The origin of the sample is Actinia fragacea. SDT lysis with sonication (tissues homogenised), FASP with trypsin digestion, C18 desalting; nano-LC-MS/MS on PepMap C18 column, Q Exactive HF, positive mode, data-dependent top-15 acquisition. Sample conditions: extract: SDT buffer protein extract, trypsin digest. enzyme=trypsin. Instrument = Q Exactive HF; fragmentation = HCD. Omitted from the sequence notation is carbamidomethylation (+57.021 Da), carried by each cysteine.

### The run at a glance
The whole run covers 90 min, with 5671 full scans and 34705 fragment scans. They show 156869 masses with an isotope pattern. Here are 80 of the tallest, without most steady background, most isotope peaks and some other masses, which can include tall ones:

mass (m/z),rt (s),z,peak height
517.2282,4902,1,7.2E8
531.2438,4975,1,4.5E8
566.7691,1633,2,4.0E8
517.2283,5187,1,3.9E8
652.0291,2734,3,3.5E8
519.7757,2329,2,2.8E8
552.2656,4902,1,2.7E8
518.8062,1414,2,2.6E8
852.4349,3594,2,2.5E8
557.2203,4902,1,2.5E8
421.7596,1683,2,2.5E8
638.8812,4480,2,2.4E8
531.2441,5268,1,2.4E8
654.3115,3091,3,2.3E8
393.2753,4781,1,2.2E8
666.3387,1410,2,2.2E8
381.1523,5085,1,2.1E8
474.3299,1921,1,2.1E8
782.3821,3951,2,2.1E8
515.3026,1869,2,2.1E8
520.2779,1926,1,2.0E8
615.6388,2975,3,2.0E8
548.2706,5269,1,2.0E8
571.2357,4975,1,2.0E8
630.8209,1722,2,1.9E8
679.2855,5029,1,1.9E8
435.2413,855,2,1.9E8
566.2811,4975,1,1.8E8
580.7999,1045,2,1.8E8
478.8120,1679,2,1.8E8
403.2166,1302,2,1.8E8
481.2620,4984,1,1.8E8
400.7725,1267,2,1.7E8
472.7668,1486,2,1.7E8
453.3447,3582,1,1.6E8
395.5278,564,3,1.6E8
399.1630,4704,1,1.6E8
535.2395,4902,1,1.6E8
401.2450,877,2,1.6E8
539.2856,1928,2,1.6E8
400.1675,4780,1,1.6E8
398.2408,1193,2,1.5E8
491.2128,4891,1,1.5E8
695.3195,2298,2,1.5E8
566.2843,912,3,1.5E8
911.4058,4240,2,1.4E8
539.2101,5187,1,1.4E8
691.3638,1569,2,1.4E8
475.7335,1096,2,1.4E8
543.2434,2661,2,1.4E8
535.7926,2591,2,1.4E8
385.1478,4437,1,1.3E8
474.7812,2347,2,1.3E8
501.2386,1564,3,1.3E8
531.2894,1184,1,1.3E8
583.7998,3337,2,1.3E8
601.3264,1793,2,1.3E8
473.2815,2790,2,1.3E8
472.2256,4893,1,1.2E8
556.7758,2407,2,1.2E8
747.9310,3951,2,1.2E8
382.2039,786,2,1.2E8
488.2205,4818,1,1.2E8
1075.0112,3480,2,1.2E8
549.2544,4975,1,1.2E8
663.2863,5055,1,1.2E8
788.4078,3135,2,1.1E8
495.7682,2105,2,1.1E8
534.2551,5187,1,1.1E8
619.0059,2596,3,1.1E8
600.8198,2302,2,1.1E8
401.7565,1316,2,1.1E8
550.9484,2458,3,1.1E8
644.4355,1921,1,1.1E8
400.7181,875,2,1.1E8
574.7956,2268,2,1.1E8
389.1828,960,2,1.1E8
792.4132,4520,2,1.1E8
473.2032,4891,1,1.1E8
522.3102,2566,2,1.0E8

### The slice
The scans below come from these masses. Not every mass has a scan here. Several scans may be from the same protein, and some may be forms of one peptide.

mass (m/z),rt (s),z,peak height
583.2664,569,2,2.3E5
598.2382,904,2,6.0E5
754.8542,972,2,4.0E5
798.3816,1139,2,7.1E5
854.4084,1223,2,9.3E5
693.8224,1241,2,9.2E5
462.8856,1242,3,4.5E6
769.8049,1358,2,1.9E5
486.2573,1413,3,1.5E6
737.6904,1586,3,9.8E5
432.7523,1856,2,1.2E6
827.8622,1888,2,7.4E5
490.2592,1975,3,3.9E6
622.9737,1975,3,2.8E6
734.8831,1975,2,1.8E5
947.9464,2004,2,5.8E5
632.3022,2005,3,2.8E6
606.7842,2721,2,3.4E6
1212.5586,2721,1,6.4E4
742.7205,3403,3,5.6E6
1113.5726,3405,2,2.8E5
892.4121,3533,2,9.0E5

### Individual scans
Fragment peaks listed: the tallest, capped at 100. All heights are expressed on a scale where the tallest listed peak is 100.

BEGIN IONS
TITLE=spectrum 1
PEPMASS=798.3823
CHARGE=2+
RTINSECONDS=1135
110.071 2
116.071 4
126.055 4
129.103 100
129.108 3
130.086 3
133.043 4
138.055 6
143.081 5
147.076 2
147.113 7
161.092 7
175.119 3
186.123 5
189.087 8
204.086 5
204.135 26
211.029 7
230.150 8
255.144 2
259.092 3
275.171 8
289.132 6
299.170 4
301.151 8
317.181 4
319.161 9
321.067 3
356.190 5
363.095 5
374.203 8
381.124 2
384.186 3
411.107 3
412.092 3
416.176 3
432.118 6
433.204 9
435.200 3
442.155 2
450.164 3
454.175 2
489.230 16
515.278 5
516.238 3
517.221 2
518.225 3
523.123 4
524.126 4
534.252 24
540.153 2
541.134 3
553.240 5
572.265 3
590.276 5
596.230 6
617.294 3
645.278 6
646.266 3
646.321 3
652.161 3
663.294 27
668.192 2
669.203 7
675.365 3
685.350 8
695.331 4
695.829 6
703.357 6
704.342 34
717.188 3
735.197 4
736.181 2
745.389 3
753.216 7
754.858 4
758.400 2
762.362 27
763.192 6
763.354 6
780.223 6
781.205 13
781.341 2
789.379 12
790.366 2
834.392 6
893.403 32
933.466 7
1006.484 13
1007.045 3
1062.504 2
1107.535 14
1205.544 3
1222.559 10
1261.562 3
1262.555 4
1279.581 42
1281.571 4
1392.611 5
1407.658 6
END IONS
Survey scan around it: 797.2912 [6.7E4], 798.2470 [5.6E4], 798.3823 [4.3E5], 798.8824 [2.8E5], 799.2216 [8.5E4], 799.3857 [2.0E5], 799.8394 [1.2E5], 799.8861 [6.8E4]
What each peak is:
147.11  y1 +K
204.14  y2 +G
319.16  y3 +D
433.20  y4 +N
534.25  y5 +T
663.29  y6 +E
762.36  y7 +V
834.39  b8
933.47  b9 +V
1062.50  b10 +E
129.10  y1-H2O
130.09  y1-NH3
186.12  y2-H2O
301.15  y3-H2O
416.18  y4-NH3
516.24  y5-H2O
517.22  y5-NH3
645.28  y6-H2O
646.27  y6-NH3
789.38  precursor-H2O^2
Best match: GTKGD[Methyl]TLM[Oxidation]VETNDGK
How sure: 75%
Could also be: GTK[Methyl]GDTLM[Oxidation]VETNDGK (confidence 15%)
Positional isomers that this scan does not fully resolve.
Source protein: Myosin heavy chain, striated muscle-like isoform X1 (LOC116299520, A0A6P8IE54, Actinia tenebrosa)

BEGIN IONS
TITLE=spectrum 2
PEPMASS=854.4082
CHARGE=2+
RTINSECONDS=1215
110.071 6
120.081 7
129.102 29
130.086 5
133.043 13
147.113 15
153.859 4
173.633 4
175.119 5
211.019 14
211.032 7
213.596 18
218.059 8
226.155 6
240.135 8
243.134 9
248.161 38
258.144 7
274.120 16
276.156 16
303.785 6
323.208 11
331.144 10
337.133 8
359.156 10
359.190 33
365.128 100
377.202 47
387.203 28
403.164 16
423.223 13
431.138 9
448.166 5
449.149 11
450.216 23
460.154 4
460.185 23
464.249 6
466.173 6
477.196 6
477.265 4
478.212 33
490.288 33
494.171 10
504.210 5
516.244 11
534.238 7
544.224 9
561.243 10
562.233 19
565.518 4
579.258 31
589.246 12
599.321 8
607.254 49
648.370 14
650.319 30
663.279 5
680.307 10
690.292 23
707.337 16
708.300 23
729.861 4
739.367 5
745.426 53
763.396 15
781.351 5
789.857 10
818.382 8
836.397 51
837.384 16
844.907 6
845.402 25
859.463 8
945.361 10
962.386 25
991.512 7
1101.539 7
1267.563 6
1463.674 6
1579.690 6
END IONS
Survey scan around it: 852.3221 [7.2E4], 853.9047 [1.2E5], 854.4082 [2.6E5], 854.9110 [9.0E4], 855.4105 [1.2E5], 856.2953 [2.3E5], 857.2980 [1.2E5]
What each peak is:
147.11  y1 +K
276.16  y2 +E
423.22  y3 +F
648.37  y5 +PK
745.43  y6 +P
859.46  y7 +N
1463.67  y12
789.86  y13^2 +D
359.16  b3 +KDD
589.25  b5 +TE
962.39  b8 +QMN
129.10  y1-H2O
130.09  y1-NH3
258.14  y2-H2O
1101.54  y9-NH3
781.35  y13-NH3^2
945.36  b8-NH3
1267.56  b11-NH3
707.34  b12-H2O^2
844.91  precursor-H2O^2
845.40  precursor-NH3^2
323.21  int(PPK)
599.32  int(PPKFE)
120.08  imm. F
Best match: KDDTEQMNPPKFEK selected as M+1
How sure: 99%
Could also be: -
Source protein: Myosin heavy chain, striated muscle-like isoform X1 (LOC116299520, A0A6P8IE54, Actinia tenebrosa)

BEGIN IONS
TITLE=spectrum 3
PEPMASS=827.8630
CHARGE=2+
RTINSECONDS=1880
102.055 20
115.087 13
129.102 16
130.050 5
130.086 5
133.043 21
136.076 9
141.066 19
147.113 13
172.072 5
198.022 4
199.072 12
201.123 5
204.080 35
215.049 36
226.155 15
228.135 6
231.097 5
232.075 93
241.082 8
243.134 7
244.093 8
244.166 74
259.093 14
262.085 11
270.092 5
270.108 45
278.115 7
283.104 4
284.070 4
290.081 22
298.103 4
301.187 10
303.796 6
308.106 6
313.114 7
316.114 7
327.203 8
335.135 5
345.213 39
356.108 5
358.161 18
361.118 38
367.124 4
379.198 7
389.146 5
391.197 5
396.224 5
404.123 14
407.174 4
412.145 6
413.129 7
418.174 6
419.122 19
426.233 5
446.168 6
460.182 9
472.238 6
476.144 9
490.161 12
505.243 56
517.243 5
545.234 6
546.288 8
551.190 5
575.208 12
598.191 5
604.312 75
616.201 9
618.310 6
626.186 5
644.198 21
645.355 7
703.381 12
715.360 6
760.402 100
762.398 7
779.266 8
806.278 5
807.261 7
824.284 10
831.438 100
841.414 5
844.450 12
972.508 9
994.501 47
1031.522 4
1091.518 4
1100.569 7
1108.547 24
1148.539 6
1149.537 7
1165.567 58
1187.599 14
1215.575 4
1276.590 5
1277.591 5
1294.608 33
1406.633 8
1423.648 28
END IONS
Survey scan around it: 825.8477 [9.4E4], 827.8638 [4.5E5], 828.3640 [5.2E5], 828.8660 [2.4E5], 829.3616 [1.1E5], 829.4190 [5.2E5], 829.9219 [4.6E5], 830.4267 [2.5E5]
What each peak is:
147.11  y1 +K
244.17  y2 +P
345.21  y3 +T
505.24  y4 +C
604.31  y5 +V
703.38  y6 +V
760.40  y7 +G
831.44  y8 +A
994.50  y9 +Y
1108.55  y10 +N
1165.57  y11 +G
1294.61  y12 +E
1423.65  y13 +E
232.08  b2 +AC
361.12  b3 +E
490.16  b4 +E
824.28  b7 +GNY
129.10  y1-H2O
130.09  y1-NH3
226.16  y2-H2O
327.20  y3-H2O
1091.52  y10-NH3
1148.54  y11-NH3
1276.59  y12-H2O
1277.59  y12-NH3
1406.63  y13-NH3
644.20  b6-NH3
806.28  b7-H2O
807.26  b7-NH3
204.08  a2
172.07  int(GN)
228.14  int(AGV)
231.10  int(EE-CO)
241.08  int(EE-H2O)
259.09  int(EE)
262.09  int(CT)
278.12  int(NY)
290.08  int(CE)
298.10  int(EEG-H2O)
316.11  int(EEG)
335.14  int(GNY)
391.20  int(YAGV)
419.12  int(CEE)
476.14  int(CEEG)
102.06  imm. E
133.04  imm. C(cam)
136.08  imm. Y
1149.54  y11-NH3 isotope
Best match: ACEEGNYAGVVCTPK
How sure: 99%
Could also be: -
Source protein: Deleted in malignant brain tumors 1 protein-like (LOC116301324, A0A6P8IHA4, Actinia tenebrosa)

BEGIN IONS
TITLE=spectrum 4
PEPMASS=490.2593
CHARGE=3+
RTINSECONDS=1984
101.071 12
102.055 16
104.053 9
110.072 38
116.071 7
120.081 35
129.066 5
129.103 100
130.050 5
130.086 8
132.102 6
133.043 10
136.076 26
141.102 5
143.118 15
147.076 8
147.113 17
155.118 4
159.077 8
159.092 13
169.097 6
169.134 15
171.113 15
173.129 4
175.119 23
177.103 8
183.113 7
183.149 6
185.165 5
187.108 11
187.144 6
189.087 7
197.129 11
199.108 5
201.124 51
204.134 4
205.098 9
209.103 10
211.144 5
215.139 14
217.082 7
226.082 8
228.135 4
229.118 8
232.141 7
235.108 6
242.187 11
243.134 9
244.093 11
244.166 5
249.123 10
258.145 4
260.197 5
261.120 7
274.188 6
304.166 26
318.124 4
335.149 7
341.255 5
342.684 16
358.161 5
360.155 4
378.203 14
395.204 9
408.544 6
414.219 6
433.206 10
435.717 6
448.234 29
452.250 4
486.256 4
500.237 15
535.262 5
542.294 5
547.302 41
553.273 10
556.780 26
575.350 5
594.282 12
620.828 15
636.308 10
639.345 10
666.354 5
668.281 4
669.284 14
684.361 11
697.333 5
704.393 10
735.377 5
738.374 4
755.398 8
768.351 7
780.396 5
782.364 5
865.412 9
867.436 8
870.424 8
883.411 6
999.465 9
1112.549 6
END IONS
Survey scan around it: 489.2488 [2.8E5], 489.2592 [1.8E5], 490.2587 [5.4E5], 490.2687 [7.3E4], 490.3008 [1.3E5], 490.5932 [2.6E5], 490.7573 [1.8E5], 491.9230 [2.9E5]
What each peak is:
175.12  y1 +R
335.15  y2 +C
448.23  y3 +I
547.30  y4 +V
684.36  y5 +H
342.68  y5^2
755.40  y6 +A
378.20  y6^2
870.42  y7 +D
435.72  y7^2
999.47  y8 +E
500.24  y8^2
1112.55  y9 +L
556.78  y9^2
620.83  y10^2 +K
414.22  y10^3
229.12  b2 +DL
318.12  y2-NH3
738.37  y6-NH3
697.33  b6-NH3
201.12  a2
358.16  int(LED)
486.26  int(KLED)
102.06  imm. E
110.07  imm. H
133.04  imm. C(cam)
Best match: DLKLEDAHVICR
How sure: 99%
Could also be: -
Source protein: Deleted in malignant brain tumors 1 protein-like (LOC116301324, A0A6P8IHA4, Actinia tenebrosa)

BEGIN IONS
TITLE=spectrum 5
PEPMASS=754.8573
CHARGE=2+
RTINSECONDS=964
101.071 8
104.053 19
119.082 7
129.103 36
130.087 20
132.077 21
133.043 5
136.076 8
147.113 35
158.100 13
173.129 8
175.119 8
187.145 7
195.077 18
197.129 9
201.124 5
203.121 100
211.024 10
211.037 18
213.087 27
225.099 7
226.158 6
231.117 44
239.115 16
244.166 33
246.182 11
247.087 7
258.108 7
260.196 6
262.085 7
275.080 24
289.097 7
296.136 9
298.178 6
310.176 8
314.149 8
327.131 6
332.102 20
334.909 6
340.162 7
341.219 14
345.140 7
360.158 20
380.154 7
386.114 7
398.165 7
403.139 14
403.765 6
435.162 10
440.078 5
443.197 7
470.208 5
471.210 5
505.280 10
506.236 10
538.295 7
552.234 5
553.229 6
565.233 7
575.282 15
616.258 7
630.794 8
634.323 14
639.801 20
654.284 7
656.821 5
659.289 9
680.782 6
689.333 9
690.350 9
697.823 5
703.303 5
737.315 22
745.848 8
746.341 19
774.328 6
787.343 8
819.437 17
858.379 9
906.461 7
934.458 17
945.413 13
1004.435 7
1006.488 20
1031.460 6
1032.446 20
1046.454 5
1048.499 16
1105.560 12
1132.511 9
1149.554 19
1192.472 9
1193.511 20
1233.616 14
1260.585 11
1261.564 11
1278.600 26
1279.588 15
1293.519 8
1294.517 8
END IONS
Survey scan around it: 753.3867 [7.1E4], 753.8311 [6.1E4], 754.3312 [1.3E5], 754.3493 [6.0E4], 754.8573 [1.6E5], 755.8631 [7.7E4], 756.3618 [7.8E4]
What each peak is:
147.11  y1 +K
246.18  y2 +V
505.28  y4 +MQ
634.32  y5 +E
819.44  y7 +GK
934.46  y8 +D
1048.50  y9 +N
1149.55  y10 +T
575.28  y10^2
1278.60  y11 +E
639.80  y11^2
689.33  y12^2 +V
231.12  b2 +MV
360.16  b3 +E
1004.44  b9
129.10  y1-H2O
130.09  y1-NH3
1260.59  y11-H2O
1261.56  y11-NH3
630.79  y11-H2O^2
443.20  b4-H2O
203.12  a2
745.85  precursor-H2O^2
746.34  precursor-NH3^2
327.13  int(ETN-H2O)
345.14  int(ETN)
101.07  imm. Q
104.05  imm. M
Best match: MVETNDGKEMQVK
How sure: 99%
Could also be: -
Source protein: Myosin heavy chain, striated muscle-like isoform X1 (LOC116299520, A0A6P8IE54, Actinia tenebrosa)

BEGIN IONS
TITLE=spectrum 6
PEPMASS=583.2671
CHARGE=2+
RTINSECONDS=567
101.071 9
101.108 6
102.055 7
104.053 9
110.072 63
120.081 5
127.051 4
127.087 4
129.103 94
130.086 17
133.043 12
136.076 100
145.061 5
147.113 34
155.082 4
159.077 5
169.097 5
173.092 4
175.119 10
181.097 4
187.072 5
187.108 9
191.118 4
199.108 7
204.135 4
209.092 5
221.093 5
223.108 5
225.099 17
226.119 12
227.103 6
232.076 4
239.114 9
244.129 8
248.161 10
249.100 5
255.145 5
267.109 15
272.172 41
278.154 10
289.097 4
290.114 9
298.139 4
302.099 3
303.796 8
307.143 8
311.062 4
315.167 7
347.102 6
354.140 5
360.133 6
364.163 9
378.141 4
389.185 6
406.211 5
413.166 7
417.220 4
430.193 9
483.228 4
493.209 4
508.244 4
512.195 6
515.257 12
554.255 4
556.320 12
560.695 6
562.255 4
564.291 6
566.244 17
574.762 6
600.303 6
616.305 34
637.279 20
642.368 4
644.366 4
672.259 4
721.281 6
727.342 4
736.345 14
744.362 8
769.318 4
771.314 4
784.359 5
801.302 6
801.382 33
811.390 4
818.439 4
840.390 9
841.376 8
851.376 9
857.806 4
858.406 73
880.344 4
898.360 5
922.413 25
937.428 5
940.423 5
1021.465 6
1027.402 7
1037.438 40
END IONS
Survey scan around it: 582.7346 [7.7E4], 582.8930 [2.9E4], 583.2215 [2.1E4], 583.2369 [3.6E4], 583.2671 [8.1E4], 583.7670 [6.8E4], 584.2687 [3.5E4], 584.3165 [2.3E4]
What each peak is:
147.11  y1 +K
278.15  y2 +M
406.21  y3 +Q
566.24  y4 +C
637.28  y5 +A
736.35  y6 +V
851.38  y7 +D
922.41  y8 +A
1037.44  y9 +D
244.13  b2 +KD
315.17  b3 +A
430.19  b4 +D
600.30  b6 +VA
129.10  y1-H2O
130.09  y1-NH3
389.19  y3-NH3
226.12  b2-H2O
227.10  b2-NH3
298.14  b3-NH3
413.17  b4-NH3
101.11  a1
574.76  precursor-NH3^2
302.10  int(DAD)
360.13  int(ACQ)
101.07  imm. Q
104.05  imm. M
133.04  imm. C(cam)
Best match: KDADVACQMK
How sure: 90%
Could also be: -
Source protein: Deleted in malignant brain tumors 1 protein-like (LOC116301324, A0A6P8IHA4, Actinia tenebrosa)
Probably co-isolated: HEEFEEGCK, charge 2, m/z 582.74; its peaks: b2 267.11, y2 307.14, y3 364.16, y4 493.21, b5 672.26, y6 769.32, b6 801.30, y7 898.36, y8 1027.40

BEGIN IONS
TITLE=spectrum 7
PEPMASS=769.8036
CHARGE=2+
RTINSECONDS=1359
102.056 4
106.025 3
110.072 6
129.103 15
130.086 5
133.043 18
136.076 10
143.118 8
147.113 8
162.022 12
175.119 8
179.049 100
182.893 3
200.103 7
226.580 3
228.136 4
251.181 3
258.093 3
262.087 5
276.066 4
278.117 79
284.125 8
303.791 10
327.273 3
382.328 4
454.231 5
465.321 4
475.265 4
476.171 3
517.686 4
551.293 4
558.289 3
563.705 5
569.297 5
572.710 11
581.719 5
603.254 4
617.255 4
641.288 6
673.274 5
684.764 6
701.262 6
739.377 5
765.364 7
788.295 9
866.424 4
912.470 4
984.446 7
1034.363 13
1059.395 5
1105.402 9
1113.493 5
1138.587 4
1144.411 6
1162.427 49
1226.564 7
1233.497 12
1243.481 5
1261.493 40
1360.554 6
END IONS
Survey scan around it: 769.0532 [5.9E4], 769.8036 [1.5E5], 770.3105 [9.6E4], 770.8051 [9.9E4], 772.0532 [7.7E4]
What each peak is:
179.05  y1 +C
278.12  y2 +V
701.26  b6
788.30  b7 +S
1034.36  b9 +MD
517.69  b9^2
1105.40  b10 +A
1162.43  b11 +G
581.72  b11^2
1261.49  b12 +V
1360.55  b13 +V
1144.41  b11-H2O
572.71  b11-H2O^2
1243.48  b12-H2O
673.27  a6
1233.50  a12
228.14  int(AGV)
110.07  imm. H
133.04  imm. C(cam)
Best match: TTSCNHSMDAGVVC
How sure: 99%
Could also be: -
Source protein: Deleted in malignant brain tumors 1 protein-like (LOC116301324, A0A6P8IHA4, Actinia tenebrosa)

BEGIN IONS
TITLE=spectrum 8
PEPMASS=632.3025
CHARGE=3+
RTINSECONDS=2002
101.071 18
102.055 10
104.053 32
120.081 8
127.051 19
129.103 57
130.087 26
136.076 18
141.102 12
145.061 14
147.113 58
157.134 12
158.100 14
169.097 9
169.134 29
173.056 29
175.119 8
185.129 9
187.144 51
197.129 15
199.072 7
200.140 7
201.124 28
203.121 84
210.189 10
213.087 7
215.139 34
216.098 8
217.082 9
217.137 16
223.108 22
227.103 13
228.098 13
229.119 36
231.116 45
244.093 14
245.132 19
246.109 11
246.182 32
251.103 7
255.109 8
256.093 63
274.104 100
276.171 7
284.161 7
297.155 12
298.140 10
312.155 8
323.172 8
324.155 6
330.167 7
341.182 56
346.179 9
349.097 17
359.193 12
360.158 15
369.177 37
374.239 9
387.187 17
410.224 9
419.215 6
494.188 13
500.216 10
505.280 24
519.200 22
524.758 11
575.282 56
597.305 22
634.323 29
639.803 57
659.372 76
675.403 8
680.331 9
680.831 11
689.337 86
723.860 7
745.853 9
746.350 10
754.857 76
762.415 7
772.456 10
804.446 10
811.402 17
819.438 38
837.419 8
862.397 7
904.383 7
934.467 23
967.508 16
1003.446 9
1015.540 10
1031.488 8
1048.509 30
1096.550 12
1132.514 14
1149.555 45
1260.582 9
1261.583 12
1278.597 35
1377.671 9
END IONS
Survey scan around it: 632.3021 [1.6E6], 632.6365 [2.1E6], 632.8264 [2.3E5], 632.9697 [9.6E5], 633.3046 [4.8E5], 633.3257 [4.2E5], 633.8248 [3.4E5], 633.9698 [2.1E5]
Compared with scan 5, this peptide measures about 386.19 Da heavier. Recurring here: that scan's y7, y8, y9, y10, y10^2, y11, y11^2 and y12^2.
What each peak is:
147.11  y1 +K
246.18  y2 +V
374.24  y3 +Q
505.28  y4 +M
634.32  y5 +E
762.42  y6 +K
819.44  y7 +G
410.22  y7^2
934.47  y8 +D
1048.51  y9 +N
524.76  y9^2
1149.56  y10 +T
575.28  y10^2
1278.60  y11 +E
639.80  y11^2
1377.67  y12 +V
689.34  y12^2
754.86  y13^2 +M
811.40  y14^2 +L
173.06  b2 +GD
274.10  b3 +T
387.19  b4 +L
1261.58  b12
129.10  y1-H2O
130.09  y1-NH3
1031.49  y9-NH3
1260.58  y11-H2O
680.33  y12-H2O^2
680.83  y12-NH3^2
745.85  y13-H2O^2
256.09  b3-H2O
369.18  b4-H2O
500.22  b5-H2O
145.06  a2
246.11  a3
359.19  a4
187.14  int(TL-CO)
197.13  int(TL-H2O)
199.07  int(DT-H2O)
201.12  int(VE-CO)
203.12  int(MV-CO)
215.14  int(TL)
216.10  int(TN)
217.08  int(DT)
217.14  int(LM-CO)
229.12  int(VE)
231.12  int(MV)
245.13  int(LM)
312.16  int(DTL-H2O)
330.17  int(DTL)
346.18  int(TLM)
360.16  int(MVE)
101.07  imm. Q
102.06  imm. E
104.05  imm. M
746.35  y13-H2O^2 isotope
Best match: GDTLMVETNDGKEMQVK
How sure: 99%
Could also be: -
Source protein: Myosin heavy chain, striated muscle-like isoform X1 (LOC116299520, A0A6P8IE54, Actinia tenebrosa)

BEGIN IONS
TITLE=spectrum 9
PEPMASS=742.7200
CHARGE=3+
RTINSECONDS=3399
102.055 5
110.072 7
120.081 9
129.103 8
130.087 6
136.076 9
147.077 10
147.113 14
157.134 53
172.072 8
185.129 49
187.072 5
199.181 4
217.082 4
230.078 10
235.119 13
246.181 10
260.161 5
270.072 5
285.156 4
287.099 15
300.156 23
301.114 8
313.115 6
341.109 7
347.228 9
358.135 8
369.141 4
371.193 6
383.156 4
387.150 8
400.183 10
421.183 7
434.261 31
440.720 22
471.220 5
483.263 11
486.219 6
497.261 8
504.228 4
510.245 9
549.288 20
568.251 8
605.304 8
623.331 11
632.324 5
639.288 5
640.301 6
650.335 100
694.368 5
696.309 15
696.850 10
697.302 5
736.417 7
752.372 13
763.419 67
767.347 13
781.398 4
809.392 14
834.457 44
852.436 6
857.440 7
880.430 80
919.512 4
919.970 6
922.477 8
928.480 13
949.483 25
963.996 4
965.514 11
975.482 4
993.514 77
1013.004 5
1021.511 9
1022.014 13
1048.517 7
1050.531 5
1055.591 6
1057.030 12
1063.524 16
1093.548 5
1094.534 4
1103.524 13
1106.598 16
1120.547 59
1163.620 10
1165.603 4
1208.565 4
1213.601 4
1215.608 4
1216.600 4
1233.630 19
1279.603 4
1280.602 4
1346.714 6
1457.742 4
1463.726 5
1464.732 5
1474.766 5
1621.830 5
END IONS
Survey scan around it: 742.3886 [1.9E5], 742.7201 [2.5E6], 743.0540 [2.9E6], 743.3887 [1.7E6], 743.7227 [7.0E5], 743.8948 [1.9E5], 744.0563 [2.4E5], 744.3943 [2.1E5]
What each peak is:
147.11  y1 +K
246.18  y2 +V
347.23  y3 +T
434.26  y4 +S
549.29  y5 +D
650.34  y6 +T
763.42  y7 +I
834.46  y8 +A
949.48  y9 +D
1063.52  y10 +N
1120.55  y11 +G
1233.63  y12 +L
1346.71  y13 +I
1474.77  y14 +Q
1621.83  y15 +F
928.48  y17^2 +PH
964.00  y18^2 +A
1021.51  y19^2 +D
1057.03  y20^2 +A
185.13  b2 +IA
300.16  b3 +D
371.19  b4 +A
605.30  b6 +PH
752.37  b7 +F
880.43  b8 +Q
440.72  b8^2
993.51  b9 +I
497.26  b9^2
1106.60  b10 +L
1163.62  b11 +G
696.85  b13^2 +ND
1463.73  b14 +A
129.10  y1-H2O
130.09  y1-NH3
632.32  y6-H2O
1103.52  y11-NH3
1216.60  y12-NH3
1457.74  y14-NH3
919.97  y17-NH3^2
1013.00  y19-NH3^2
1048.52  y20-NH3^2
157.13  a2
852.44  a8
965.51  a9
172.07  int(GN)
187.07  int(AD)
217.08  int(TD)
230.08  int(ND)
235.12  int(PH)
285.16  int(LGN)
287.10  int(GND)
301.11  int(NDA)
358.14  int(GNDA)
400.18  int(LGND)
421.18  int(DAPH)
510.25  int(PHFQ)
623.33  int(PHFQI)
736.42  int(PHFQIL)
110.07  imm. H
120.08  imm. F
1022.01  y19^2 isotope
1464.73  b14 isotope
Best match: IADAPHFQILGNDAITDSTVK
How sure: 99%
Could also be: -
Source protein: Deleted in malignant brain tumors 1 protein-like (LOC116301324, A0A6P8IHA4, Actinia tenebrosa)

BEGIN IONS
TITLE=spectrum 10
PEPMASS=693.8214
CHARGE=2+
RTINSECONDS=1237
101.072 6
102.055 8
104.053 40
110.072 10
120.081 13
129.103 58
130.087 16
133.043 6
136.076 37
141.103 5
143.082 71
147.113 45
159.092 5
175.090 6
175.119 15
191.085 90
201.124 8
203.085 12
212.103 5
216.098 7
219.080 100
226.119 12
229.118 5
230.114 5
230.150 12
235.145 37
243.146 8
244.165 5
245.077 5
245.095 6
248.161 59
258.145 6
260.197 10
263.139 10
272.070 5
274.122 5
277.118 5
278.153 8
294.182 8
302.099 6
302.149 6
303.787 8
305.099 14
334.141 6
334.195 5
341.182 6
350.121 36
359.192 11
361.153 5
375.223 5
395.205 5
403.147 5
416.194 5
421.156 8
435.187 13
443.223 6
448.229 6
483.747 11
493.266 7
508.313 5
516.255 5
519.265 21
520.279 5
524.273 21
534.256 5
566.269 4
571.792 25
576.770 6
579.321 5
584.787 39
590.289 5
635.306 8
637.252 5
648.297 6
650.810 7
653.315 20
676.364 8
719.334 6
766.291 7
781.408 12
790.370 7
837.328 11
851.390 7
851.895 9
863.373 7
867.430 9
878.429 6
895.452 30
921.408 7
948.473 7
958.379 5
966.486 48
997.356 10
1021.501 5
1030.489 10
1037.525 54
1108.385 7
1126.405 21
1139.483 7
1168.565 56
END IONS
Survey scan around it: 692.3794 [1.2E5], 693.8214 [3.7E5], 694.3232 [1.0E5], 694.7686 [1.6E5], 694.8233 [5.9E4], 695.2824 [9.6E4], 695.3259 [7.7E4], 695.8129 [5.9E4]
What each peak is:
147.11  y1 +K
248.16  y2 +T
524.27  y4 +FE
653.32  y5 +E
781.41  y6 +K
895.45  y7 +N
448.23  y7^2
966.49  y8 +A
483.75  y8^2
203.09  b2 +AM
421.16  b4 +MS
863.37  b8
1139.48  b10 +FE
129.10  y1-H2O
130.09  y1-NH3
230.15  y2-H2O
359.19  y3-H2O
635.31  y5-H2O
878.43  y7-NH3
948.47  y8-H2O
403.15  b4-H2O
175.09  a2
350.12  int(MMS)
443.22  int(ANKE)
534.26  int(KEFE)
102.06  imm. E
104.05  imm. M
120.08  imm. F
Best match: AMMSANKEFETK
How sure: 90%
Could also be: -
Source protein: Myosin heavy chain, striated muscle-like isoform X1 (LOC116299520, A0A6P8IE54, Actinia tenebrosa)

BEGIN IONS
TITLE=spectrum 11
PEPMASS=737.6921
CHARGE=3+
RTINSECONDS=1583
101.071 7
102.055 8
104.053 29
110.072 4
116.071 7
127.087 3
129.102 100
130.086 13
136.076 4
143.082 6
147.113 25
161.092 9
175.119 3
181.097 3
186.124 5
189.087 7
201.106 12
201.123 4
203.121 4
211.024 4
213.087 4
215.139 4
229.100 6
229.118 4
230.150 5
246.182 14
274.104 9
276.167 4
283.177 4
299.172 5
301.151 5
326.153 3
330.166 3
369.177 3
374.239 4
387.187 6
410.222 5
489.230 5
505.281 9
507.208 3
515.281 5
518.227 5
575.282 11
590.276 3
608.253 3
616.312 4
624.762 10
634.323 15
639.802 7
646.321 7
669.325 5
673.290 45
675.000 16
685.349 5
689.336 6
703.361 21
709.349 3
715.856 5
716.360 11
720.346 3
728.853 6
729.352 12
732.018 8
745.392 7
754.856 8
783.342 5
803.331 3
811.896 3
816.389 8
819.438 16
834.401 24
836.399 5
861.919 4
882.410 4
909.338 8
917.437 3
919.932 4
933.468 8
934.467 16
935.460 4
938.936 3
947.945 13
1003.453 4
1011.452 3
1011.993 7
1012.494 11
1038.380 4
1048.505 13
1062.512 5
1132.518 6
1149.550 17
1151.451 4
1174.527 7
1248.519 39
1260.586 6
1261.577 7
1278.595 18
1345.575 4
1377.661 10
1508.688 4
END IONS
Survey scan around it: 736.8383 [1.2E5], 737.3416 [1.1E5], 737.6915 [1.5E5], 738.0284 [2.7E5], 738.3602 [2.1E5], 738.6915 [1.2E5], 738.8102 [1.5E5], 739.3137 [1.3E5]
What each peak is:
147.11  y1 +K
246.18  y2 +V
374.24  y3 +Q
505.28  y4 +M
634.32  y5 +E
819.44  y7 +GK
410.22  y7^2
934.47  y8 +D
1048.51  y9 +N
1149.55  y10 +T
575.28  y10^2
1278.60  y11 +E
639.80  y11^2
1377.66  y12 +V
689.34  y12^2
834.40  b8
933.47  b9 +V
1062.51  b10 +E
129.10  y1-H2O
130.09  y1-NH3
616.31  y5-H2O
745.39  y6-NH3
917.44  y8-NH3
1132.52  y10-NH3
1261.58  y11-NH3
283.18  b3-H2O
816.39  b8-H2O
1260.59  b12-NH3
716.36  precursor-CH4SO^3
732.02  precursor-NH3^3
274.10  int(GDT)
301.15  int(DGK)
330.17  int(DTL)
387.19  int(GDTL)
101.07  imm. Q
102.06  imm. E
104.05  imm. M
Best match: GTK[Methyl]GDTLM[Oxidation]VETNDGKEMQVK
How sure: 45%
Could also be: GTKGD[Methyl]TLM[Oxidation]VETNDGKEMQVK (confidence 40%)
Positional isomers that this scan does not fully resolve.
Source protein: Myosin heavy chain, striated muscle-like isoform X1 (LOC116299520, A0A6P8IE54, Actinia tenebrosa)

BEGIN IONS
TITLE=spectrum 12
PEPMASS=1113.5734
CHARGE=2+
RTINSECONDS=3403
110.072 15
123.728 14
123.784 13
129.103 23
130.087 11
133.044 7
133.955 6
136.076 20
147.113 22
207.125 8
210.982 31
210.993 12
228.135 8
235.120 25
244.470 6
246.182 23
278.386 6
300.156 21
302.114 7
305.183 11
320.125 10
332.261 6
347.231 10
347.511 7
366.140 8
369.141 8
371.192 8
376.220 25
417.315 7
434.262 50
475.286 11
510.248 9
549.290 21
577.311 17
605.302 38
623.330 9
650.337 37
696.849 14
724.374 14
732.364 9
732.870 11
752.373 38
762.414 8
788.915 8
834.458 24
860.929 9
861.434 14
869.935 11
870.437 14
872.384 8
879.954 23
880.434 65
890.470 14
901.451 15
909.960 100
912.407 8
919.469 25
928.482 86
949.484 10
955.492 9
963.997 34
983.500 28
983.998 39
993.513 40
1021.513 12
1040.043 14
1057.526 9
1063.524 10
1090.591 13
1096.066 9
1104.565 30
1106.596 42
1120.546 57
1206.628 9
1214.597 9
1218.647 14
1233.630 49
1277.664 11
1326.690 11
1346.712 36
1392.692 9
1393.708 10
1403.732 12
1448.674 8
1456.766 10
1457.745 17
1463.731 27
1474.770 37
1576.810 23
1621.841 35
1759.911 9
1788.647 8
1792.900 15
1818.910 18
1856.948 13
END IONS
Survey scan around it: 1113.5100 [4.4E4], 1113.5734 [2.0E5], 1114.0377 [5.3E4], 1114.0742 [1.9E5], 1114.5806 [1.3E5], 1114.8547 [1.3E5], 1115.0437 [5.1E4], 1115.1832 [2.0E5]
Same neutral mass as scan 9, in a different charge state and at about the same time. The peaks in common include that scan's y11, y12, y13, y14, y15, y17^2, y18^2 and y19^2.
What each peak is:
147.11  y1 +K
246.18  y2 +V
347.23  y3 +T
434.26  y4 +S
549.29  y5 +D
650.34  y6 +T
834.46  y8 +AI
949.48  y9 +D
1063.52  y10 +N
1120.55  y11 +G
1233.63  y12 +L
1346.71  y13 +I
1474.77  y14 +Q
1621.84  y15 +F
879.95  y16^2 +H
928.48  y17^2 +P
964.00  y18^2 +A
1021.51  y19^2 +D
300.16  b3 +IAD
371.19  b4 +A
605.30  b6 +PH
752.37  b7 +F
880.43  b8 +Q
993.51  b9 +I
1106.60  b10 +L
1277.66  b12 +GN
1392.69  b13 +D
696.85  b13^2
1463.73  b14 +A
732.36  b14^2
1576.81  b15 +I
788.92  b15^2
1792.90  b17 +TD
129.10  y1-H2O
130.09  y1-NH3
1456.77  y14-H2O
1457.75  y14-NH3
919.47  y17-H2O^2
955.49  y18-NH3^2
577.31  a6
724.37  a7
1104.57  precursor-H2O^2
207.13  int(PH-CO)
235.12  int(PH)
510.25  int(PHFQ)
623.33  int(PHFQI)
110.07  imm. H
732.87  b14^2 isotope
Best match: IADAPHFQILGNDAITDSTVK
How sure: 99%
Could also be: -
Source protein: Deleted in malignant brain tumors 1 protein-like (LOC116301324, A0A6P8IHA4, Actinia tenebrosa)

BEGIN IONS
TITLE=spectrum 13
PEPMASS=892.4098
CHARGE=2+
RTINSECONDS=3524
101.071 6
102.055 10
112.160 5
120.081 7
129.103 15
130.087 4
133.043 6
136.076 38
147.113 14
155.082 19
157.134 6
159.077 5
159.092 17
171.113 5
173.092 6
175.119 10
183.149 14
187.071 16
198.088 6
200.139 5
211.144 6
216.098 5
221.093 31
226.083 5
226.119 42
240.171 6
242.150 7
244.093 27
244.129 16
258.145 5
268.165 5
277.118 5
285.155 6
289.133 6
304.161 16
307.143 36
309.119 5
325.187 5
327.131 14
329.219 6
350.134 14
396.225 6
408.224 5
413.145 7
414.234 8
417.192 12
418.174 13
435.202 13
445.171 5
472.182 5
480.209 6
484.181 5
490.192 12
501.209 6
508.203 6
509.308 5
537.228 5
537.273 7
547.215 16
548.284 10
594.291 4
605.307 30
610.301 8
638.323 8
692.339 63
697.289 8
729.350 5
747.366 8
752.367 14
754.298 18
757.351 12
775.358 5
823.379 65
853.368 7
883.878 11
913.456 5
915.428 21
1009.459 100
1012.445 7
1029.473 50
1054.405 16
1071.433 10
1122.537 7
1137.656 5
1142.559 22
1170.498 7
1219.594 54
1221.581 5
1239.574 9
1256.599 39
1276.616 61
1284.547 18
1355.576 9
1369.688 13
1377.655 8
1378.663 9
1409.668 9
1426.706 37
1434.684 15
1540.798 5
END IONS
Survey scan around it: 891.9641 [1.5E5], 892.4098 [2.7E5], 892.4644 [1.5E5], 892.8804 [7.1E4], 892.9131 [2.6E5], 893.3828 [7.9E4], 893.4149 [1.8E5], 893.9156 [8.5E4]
What each peak is:
147.11  y1 +K
307.14  y2 +C
435.20  y3 +Q
548.28  y4 +L
605.31  y5 +G
692.34  y6 +S
823.38  y7 +M
1009.46  y8 +W
1122.54  y9 +I
1219.59  y10 +P
610.30  y10^2
1276.62  y11 +G
1377.66  y12 +T
1434.68  y13 +G
221.09  b2 +YG
350.13  b3 +E
508.20  b5 +GT
775.36  b8 +GPI
129.10  y1-H2O
130.09  y1-NH3
289.13  y2-H2O
417.19  y3-H2O
418.17  y3-NH3
490.19  b5-H2O
547.22  b6-H2O
757.35  b8-H2O
480.21  a5
747.37  a8
155.08  int(GP)
159.08  int(GT)
171.11  int(GL)
183.15  int(PI-CO)
187.07  int(GE)
198.09  int(GTG-H2O)
211.14  int(PI)
216.10  int(GTG)
226.08  int(GEG-H2O)
242.15  int(LQ)
244.09  int(GEG)
258.15  int(SGL)
268.17  int(GPI)
101.07  imm. Q
102.06  imm. E
133.04  imm. C(cam)
136.08  imm. Y
159.09  imm. W
1378.66  y12 isotope
Best match: YGEGTGPIWMSGLQCK
How sure: 99%
Could also be: -
Source protein: a variant or close relative of Deleted in malignant brain tumors 1 protein-like (LOC116301324, A0A6P8IHA4, Actinia tenebrosa)

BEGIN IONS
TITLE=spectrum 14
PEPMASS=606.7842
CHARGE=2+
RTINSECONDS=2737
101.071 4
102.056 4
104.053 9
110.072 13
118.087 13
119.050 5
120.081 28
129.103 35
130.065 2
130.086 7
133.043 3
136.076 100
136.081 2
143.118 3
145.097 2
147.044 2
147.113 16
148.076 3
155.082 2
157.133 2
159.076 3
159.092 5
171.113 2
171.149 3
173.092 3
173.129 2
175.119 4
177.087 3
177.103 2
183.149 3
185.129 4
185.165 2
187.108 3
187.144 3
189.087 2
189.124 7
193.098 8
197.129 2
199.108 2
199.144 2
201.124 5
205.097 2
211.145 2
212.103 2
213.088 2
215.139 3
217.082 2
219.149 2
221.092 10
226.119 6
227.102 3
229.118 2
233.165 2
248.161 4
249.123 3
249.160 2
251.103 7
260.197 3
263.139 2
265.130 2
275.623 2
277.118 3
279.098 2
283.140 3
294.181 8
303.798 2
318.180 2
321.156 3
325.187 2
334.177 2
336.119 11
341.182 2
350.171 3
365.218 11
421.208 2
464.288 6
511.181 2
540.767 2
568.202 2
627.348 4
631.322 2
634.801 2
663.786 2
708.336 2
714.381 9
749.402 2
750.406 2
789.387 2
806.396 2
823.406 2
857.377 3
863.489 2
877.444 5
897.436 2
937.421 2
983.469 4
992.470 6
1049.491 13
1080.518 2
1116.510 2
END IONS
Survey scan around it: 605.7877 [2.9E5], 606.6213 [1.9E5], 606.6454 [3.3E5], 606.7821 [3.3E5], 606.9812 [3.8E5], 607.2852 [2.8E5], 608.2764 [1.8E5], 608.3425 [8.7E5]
What each peak is:
147.11  y1 +K
294.18  y2 +F
365.22  y3 +A
464.29  y4 +V
627.35  y5 +Y
714.38  y6 +S
877.44  y7 +Y
992.47  y8 +D
1049.49  y9 +G
221.09  b2 +YG
336.12  b3 +D
129.10  y1-H2O
130.09  y1-NH3
568.20  b5-H2O
193.10  a2
143.12  int(VA-CO)
171.11  int(VA)
251.10  int(YS)
263.14  int(YV)
279.10  int(DY)
318.18  int(VAF)
334.18  int(YVA)
350.17  int(SYV)
421.21  int(SYVA)
120.08  imm. F
136.08  imm. Y
Best match: YGDYSYVAFK
How sure: 99%
Could also be: -
Source protein: Deleted in malignant brain tumors 1 protein-like (LOC116301324, A0A6P8IHA4, Actinia tenebrosa)

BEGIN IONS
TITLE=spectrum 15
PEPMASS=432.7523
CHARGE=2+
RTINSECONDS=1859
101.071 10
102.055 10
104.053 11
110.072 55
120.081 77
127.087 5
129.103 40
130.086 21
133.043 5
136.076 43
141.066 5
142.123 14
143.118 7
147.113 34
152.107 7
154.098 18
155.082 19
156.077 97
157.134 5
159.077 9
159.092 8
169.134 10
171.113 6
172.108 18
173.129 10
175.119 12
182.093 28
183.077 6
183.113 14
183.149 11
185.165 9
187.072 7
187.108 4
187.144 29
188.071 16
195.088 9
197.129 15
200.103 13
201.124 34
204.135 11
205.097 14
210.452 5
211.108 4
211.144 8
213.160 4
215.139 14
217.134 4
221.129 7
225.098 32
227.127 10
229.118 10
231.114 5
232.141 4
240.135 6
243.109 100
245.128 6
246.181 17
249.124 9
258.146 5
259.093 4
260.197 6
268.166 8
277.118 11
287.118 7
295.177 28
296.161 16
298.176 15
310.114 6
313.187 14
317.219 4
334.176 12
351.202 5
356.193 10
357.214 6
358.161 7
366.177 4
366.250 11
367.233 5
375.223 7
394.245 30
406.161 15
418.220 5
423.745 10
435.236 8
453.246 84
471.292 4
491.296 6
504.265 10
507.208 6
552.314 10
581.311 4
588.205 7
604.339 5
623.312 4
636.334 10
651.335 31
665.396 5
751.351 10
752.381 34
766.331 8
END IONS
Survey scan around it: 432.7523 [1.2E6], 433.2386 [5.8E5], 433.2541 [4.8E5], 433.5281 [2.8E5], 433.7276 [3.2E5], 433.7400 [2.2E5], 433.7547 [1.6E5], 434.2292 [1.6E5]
What each peak is:
156.08  y1 +H
243.11  y2 +S
356.19  y3 +I
453.25  y4 +P
227.13  y4^2
552.31  y5 +V
665.40  y6 +L
200.10  b2 +QA
313.19  b3 +L
225.10  y2-H2O
435.24  y4-H2O
182.09  b2-H2O
183.08  b2-NH3
295.18  b3-H2O
296.16  b3-NH3
394.25  b4-H2O
491.30  b5-H2O
101.07  a1
172.11  a2
423.75  precursor-H2O^2
298.18  int(PIS)
110.07  imm. H
Best match: QALVPISH
How sure: 99%
Could also be: -
Source protein: Deleted in malignant brain tumors 1 protein-like (LOC116301324, A0A6P8IHA4, Actinia tenebrosa)

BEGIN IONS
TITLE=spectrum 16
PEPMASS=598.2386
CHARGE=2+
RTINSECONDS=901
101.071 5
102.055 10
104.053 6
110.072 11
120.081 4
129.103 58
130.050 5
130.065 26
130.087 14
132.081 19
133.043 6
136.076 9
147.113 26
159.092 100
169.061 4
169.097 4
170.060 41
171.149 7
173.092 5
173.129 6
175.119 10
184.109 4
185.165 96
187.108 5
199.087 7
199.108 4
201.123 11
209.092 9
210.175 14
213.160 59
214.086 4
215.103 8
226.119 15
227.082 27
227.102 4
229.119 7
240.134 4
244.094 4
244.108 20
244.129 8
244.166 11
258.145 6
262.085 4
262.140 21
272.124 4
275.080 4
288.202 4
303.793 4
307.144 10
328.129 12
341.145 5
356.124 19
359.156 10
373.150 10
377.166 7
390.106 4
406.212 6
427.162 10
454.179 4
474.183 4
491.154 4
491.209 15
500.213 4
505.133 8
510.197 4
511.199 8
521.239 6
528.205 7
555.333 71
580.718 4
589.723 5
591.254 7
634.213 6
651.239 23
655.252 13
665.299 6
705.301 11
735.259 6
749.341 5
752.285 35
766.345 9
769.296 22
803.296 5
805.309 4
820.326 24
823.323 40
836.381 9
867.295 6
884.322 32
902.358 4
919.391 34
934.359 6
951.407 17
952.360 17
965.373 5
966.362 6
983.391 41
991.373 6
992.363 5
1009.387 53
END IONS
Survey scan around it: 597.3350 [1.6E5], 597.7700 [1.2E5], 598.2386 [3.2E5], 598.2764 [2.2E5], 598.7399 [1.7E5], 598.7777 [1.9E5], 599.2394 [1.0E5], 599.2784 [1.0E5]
What each peak is:
147.11  y1 +K
262.14  y2 +D
377.17  y3 +D
491.21  y4 +N
651.24  y5 +C
752.29  y6 +T
823.32  y7 +A
952.36  y8 +E
1009.39  y9 +G
244.11  b2 +WG
373.15  b3 +E
129.10  y1-H2O
130.09  y1-NH3
244.13  y2-H2O
359.16  y3-H2O
474.18  y4-NH3
634.21  y5-NH3
735.26  y6-NH3
805.31  y7-H2O
934.36  y8-H2O
991.37  y9-H2O
992.36  y9-NH3
589.72  precursor-NH3^2
390.11  int(CND)
491.15  int(TCND)
505.13  int(CNDD)
102.06  imm. E
133.04  imm. C(cam)
159.09  imm. W
Best match: WGEATCNDDK
How sure: 99%
Could also be: -
Source protein: a variant or close relative of Deleted in malignant brain tumors 1 protein-like (LOC116301324, A0A6P8IHA4, Actinia tenebrosa)

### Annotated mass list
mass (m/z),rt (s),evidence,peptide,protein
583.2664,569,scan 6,KDADVACQMK,Deleted in malignant brain tumors 1 protein-like (A0A6P8IHA4)
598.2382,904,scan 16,WGEATCNDDK,a variant or close relative of Deleted in malignant brain tumors 1 protein-like (A0A6P8IHA4)
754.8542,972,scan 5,MVETNDGKEMQVK,"Myosin heavy chain, striated muscle-like isoform X1 (A0A6P8IE54)"
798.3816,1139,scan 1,GTKGD[Methyl]TLM[Oxidation]VETNDGK (site uncertain),"Myosin heavy chain, striated muscle-like isoform X1 (A0A6P8IE54)"
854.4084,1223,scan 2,KDDTEQMNPPKFEK selected as M+1,"Myosin heavy chain, striated muscle-like isoform X1 (A0A6P8IE54)"
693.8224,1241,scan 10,AMMSANKEFETK,"Myosin heavy chain, striated muscle-like isoform X1 (A0A6P8IE54)"
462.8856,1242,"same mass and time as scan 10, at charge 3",AMMSANKEFETK,"Myosin heavy chain, striated muscle-like isoform X1 (A0A6P8IE54)"
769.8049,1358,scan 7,TTSCNHSMDAGVVC,Deleted in malignant brain tumors 1 protein-like (A0A6P8IHA4)
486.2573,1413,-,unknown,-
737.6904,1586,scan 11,GTK[Methyl]GDTLM[Oxidation]VETNDGKEMQVK (site uncertain),"Myosin heavy chain, striated muscle-like isoform X1 (A0A6P8IE54)"
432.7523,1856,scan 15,QALVPISH,Deleted in malignant brain tumors 1 protein-like (A0A6P8IHA4)
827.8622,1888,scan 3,ACEEGNYAGVVCTPK,Deleted in malignant brain tumors 1 protein-like (A0A6P8IHA4)
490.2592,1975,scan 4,DLKLEDAHVICR,Deleted in malignant brain tumors 1 protein-like (A0A6P8IHA4)
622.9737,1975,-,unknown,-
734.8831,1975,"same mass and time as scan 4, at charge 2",DLKLEDAHVICR,Deleted in malignant brain tumors 1 protein-like (A0A6P8IHA4)
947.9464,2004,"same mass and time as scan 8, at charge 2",GDTLMVETNDGKEMQVK,"Myosin heavy chain, striated muscle-like isoform X1 (A0A6P8IE54)"
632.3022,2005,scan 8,GDTLMVETNDGKEMQVK,"Myosin heavy chain, striated muscle-like isoform X1 (A0A6P8IE54)"
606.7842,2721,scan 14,YGDYSYVAFK,Deleted in malignant brain tumors 1 protein-like (A0A6P8IHA4)
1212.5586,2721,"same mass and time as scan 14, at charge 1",YGDYSYVAFK,Deleted in malignant brain tumors 1 protein-like (A0A6P8IHA4)
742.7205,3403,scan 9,IADAPHFQILGNDAITDSTVK,Deleted in malignant brain tumors 1 protein-like (A0A6P8IHA4)
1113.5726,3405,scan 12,IADAPHFQILGNDAITDSTVK,Deleted in malignant brain tumors 1 protein-like (A0A6P8IHA4)
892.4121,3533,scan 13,YGEGTGPIWMSGLQCK,a variant or close relative of Deleted in malignant brain tumors 1 protein-like (A0A6P8IHA4)

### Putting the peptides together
- Scans 1, 2, 5, 8, 10 and 11: 6 peptides of Myosin heavy chain, striated muscle-like isoform X1 (LOC116299520, A0A6P8IE54, Actinia tenebrosa). These scans cover residues 18-29 and 48-81 of its 1948 residues.
- Scans 3, 4, 6, 7, 9, 12, 13, 14, 15 and 16: 9 peptides of Deleted in malignant brain tumors 1 protein-like (LOC116301324, A0A6P8IHA4, Actinia tenebrosa) or of its close relatives.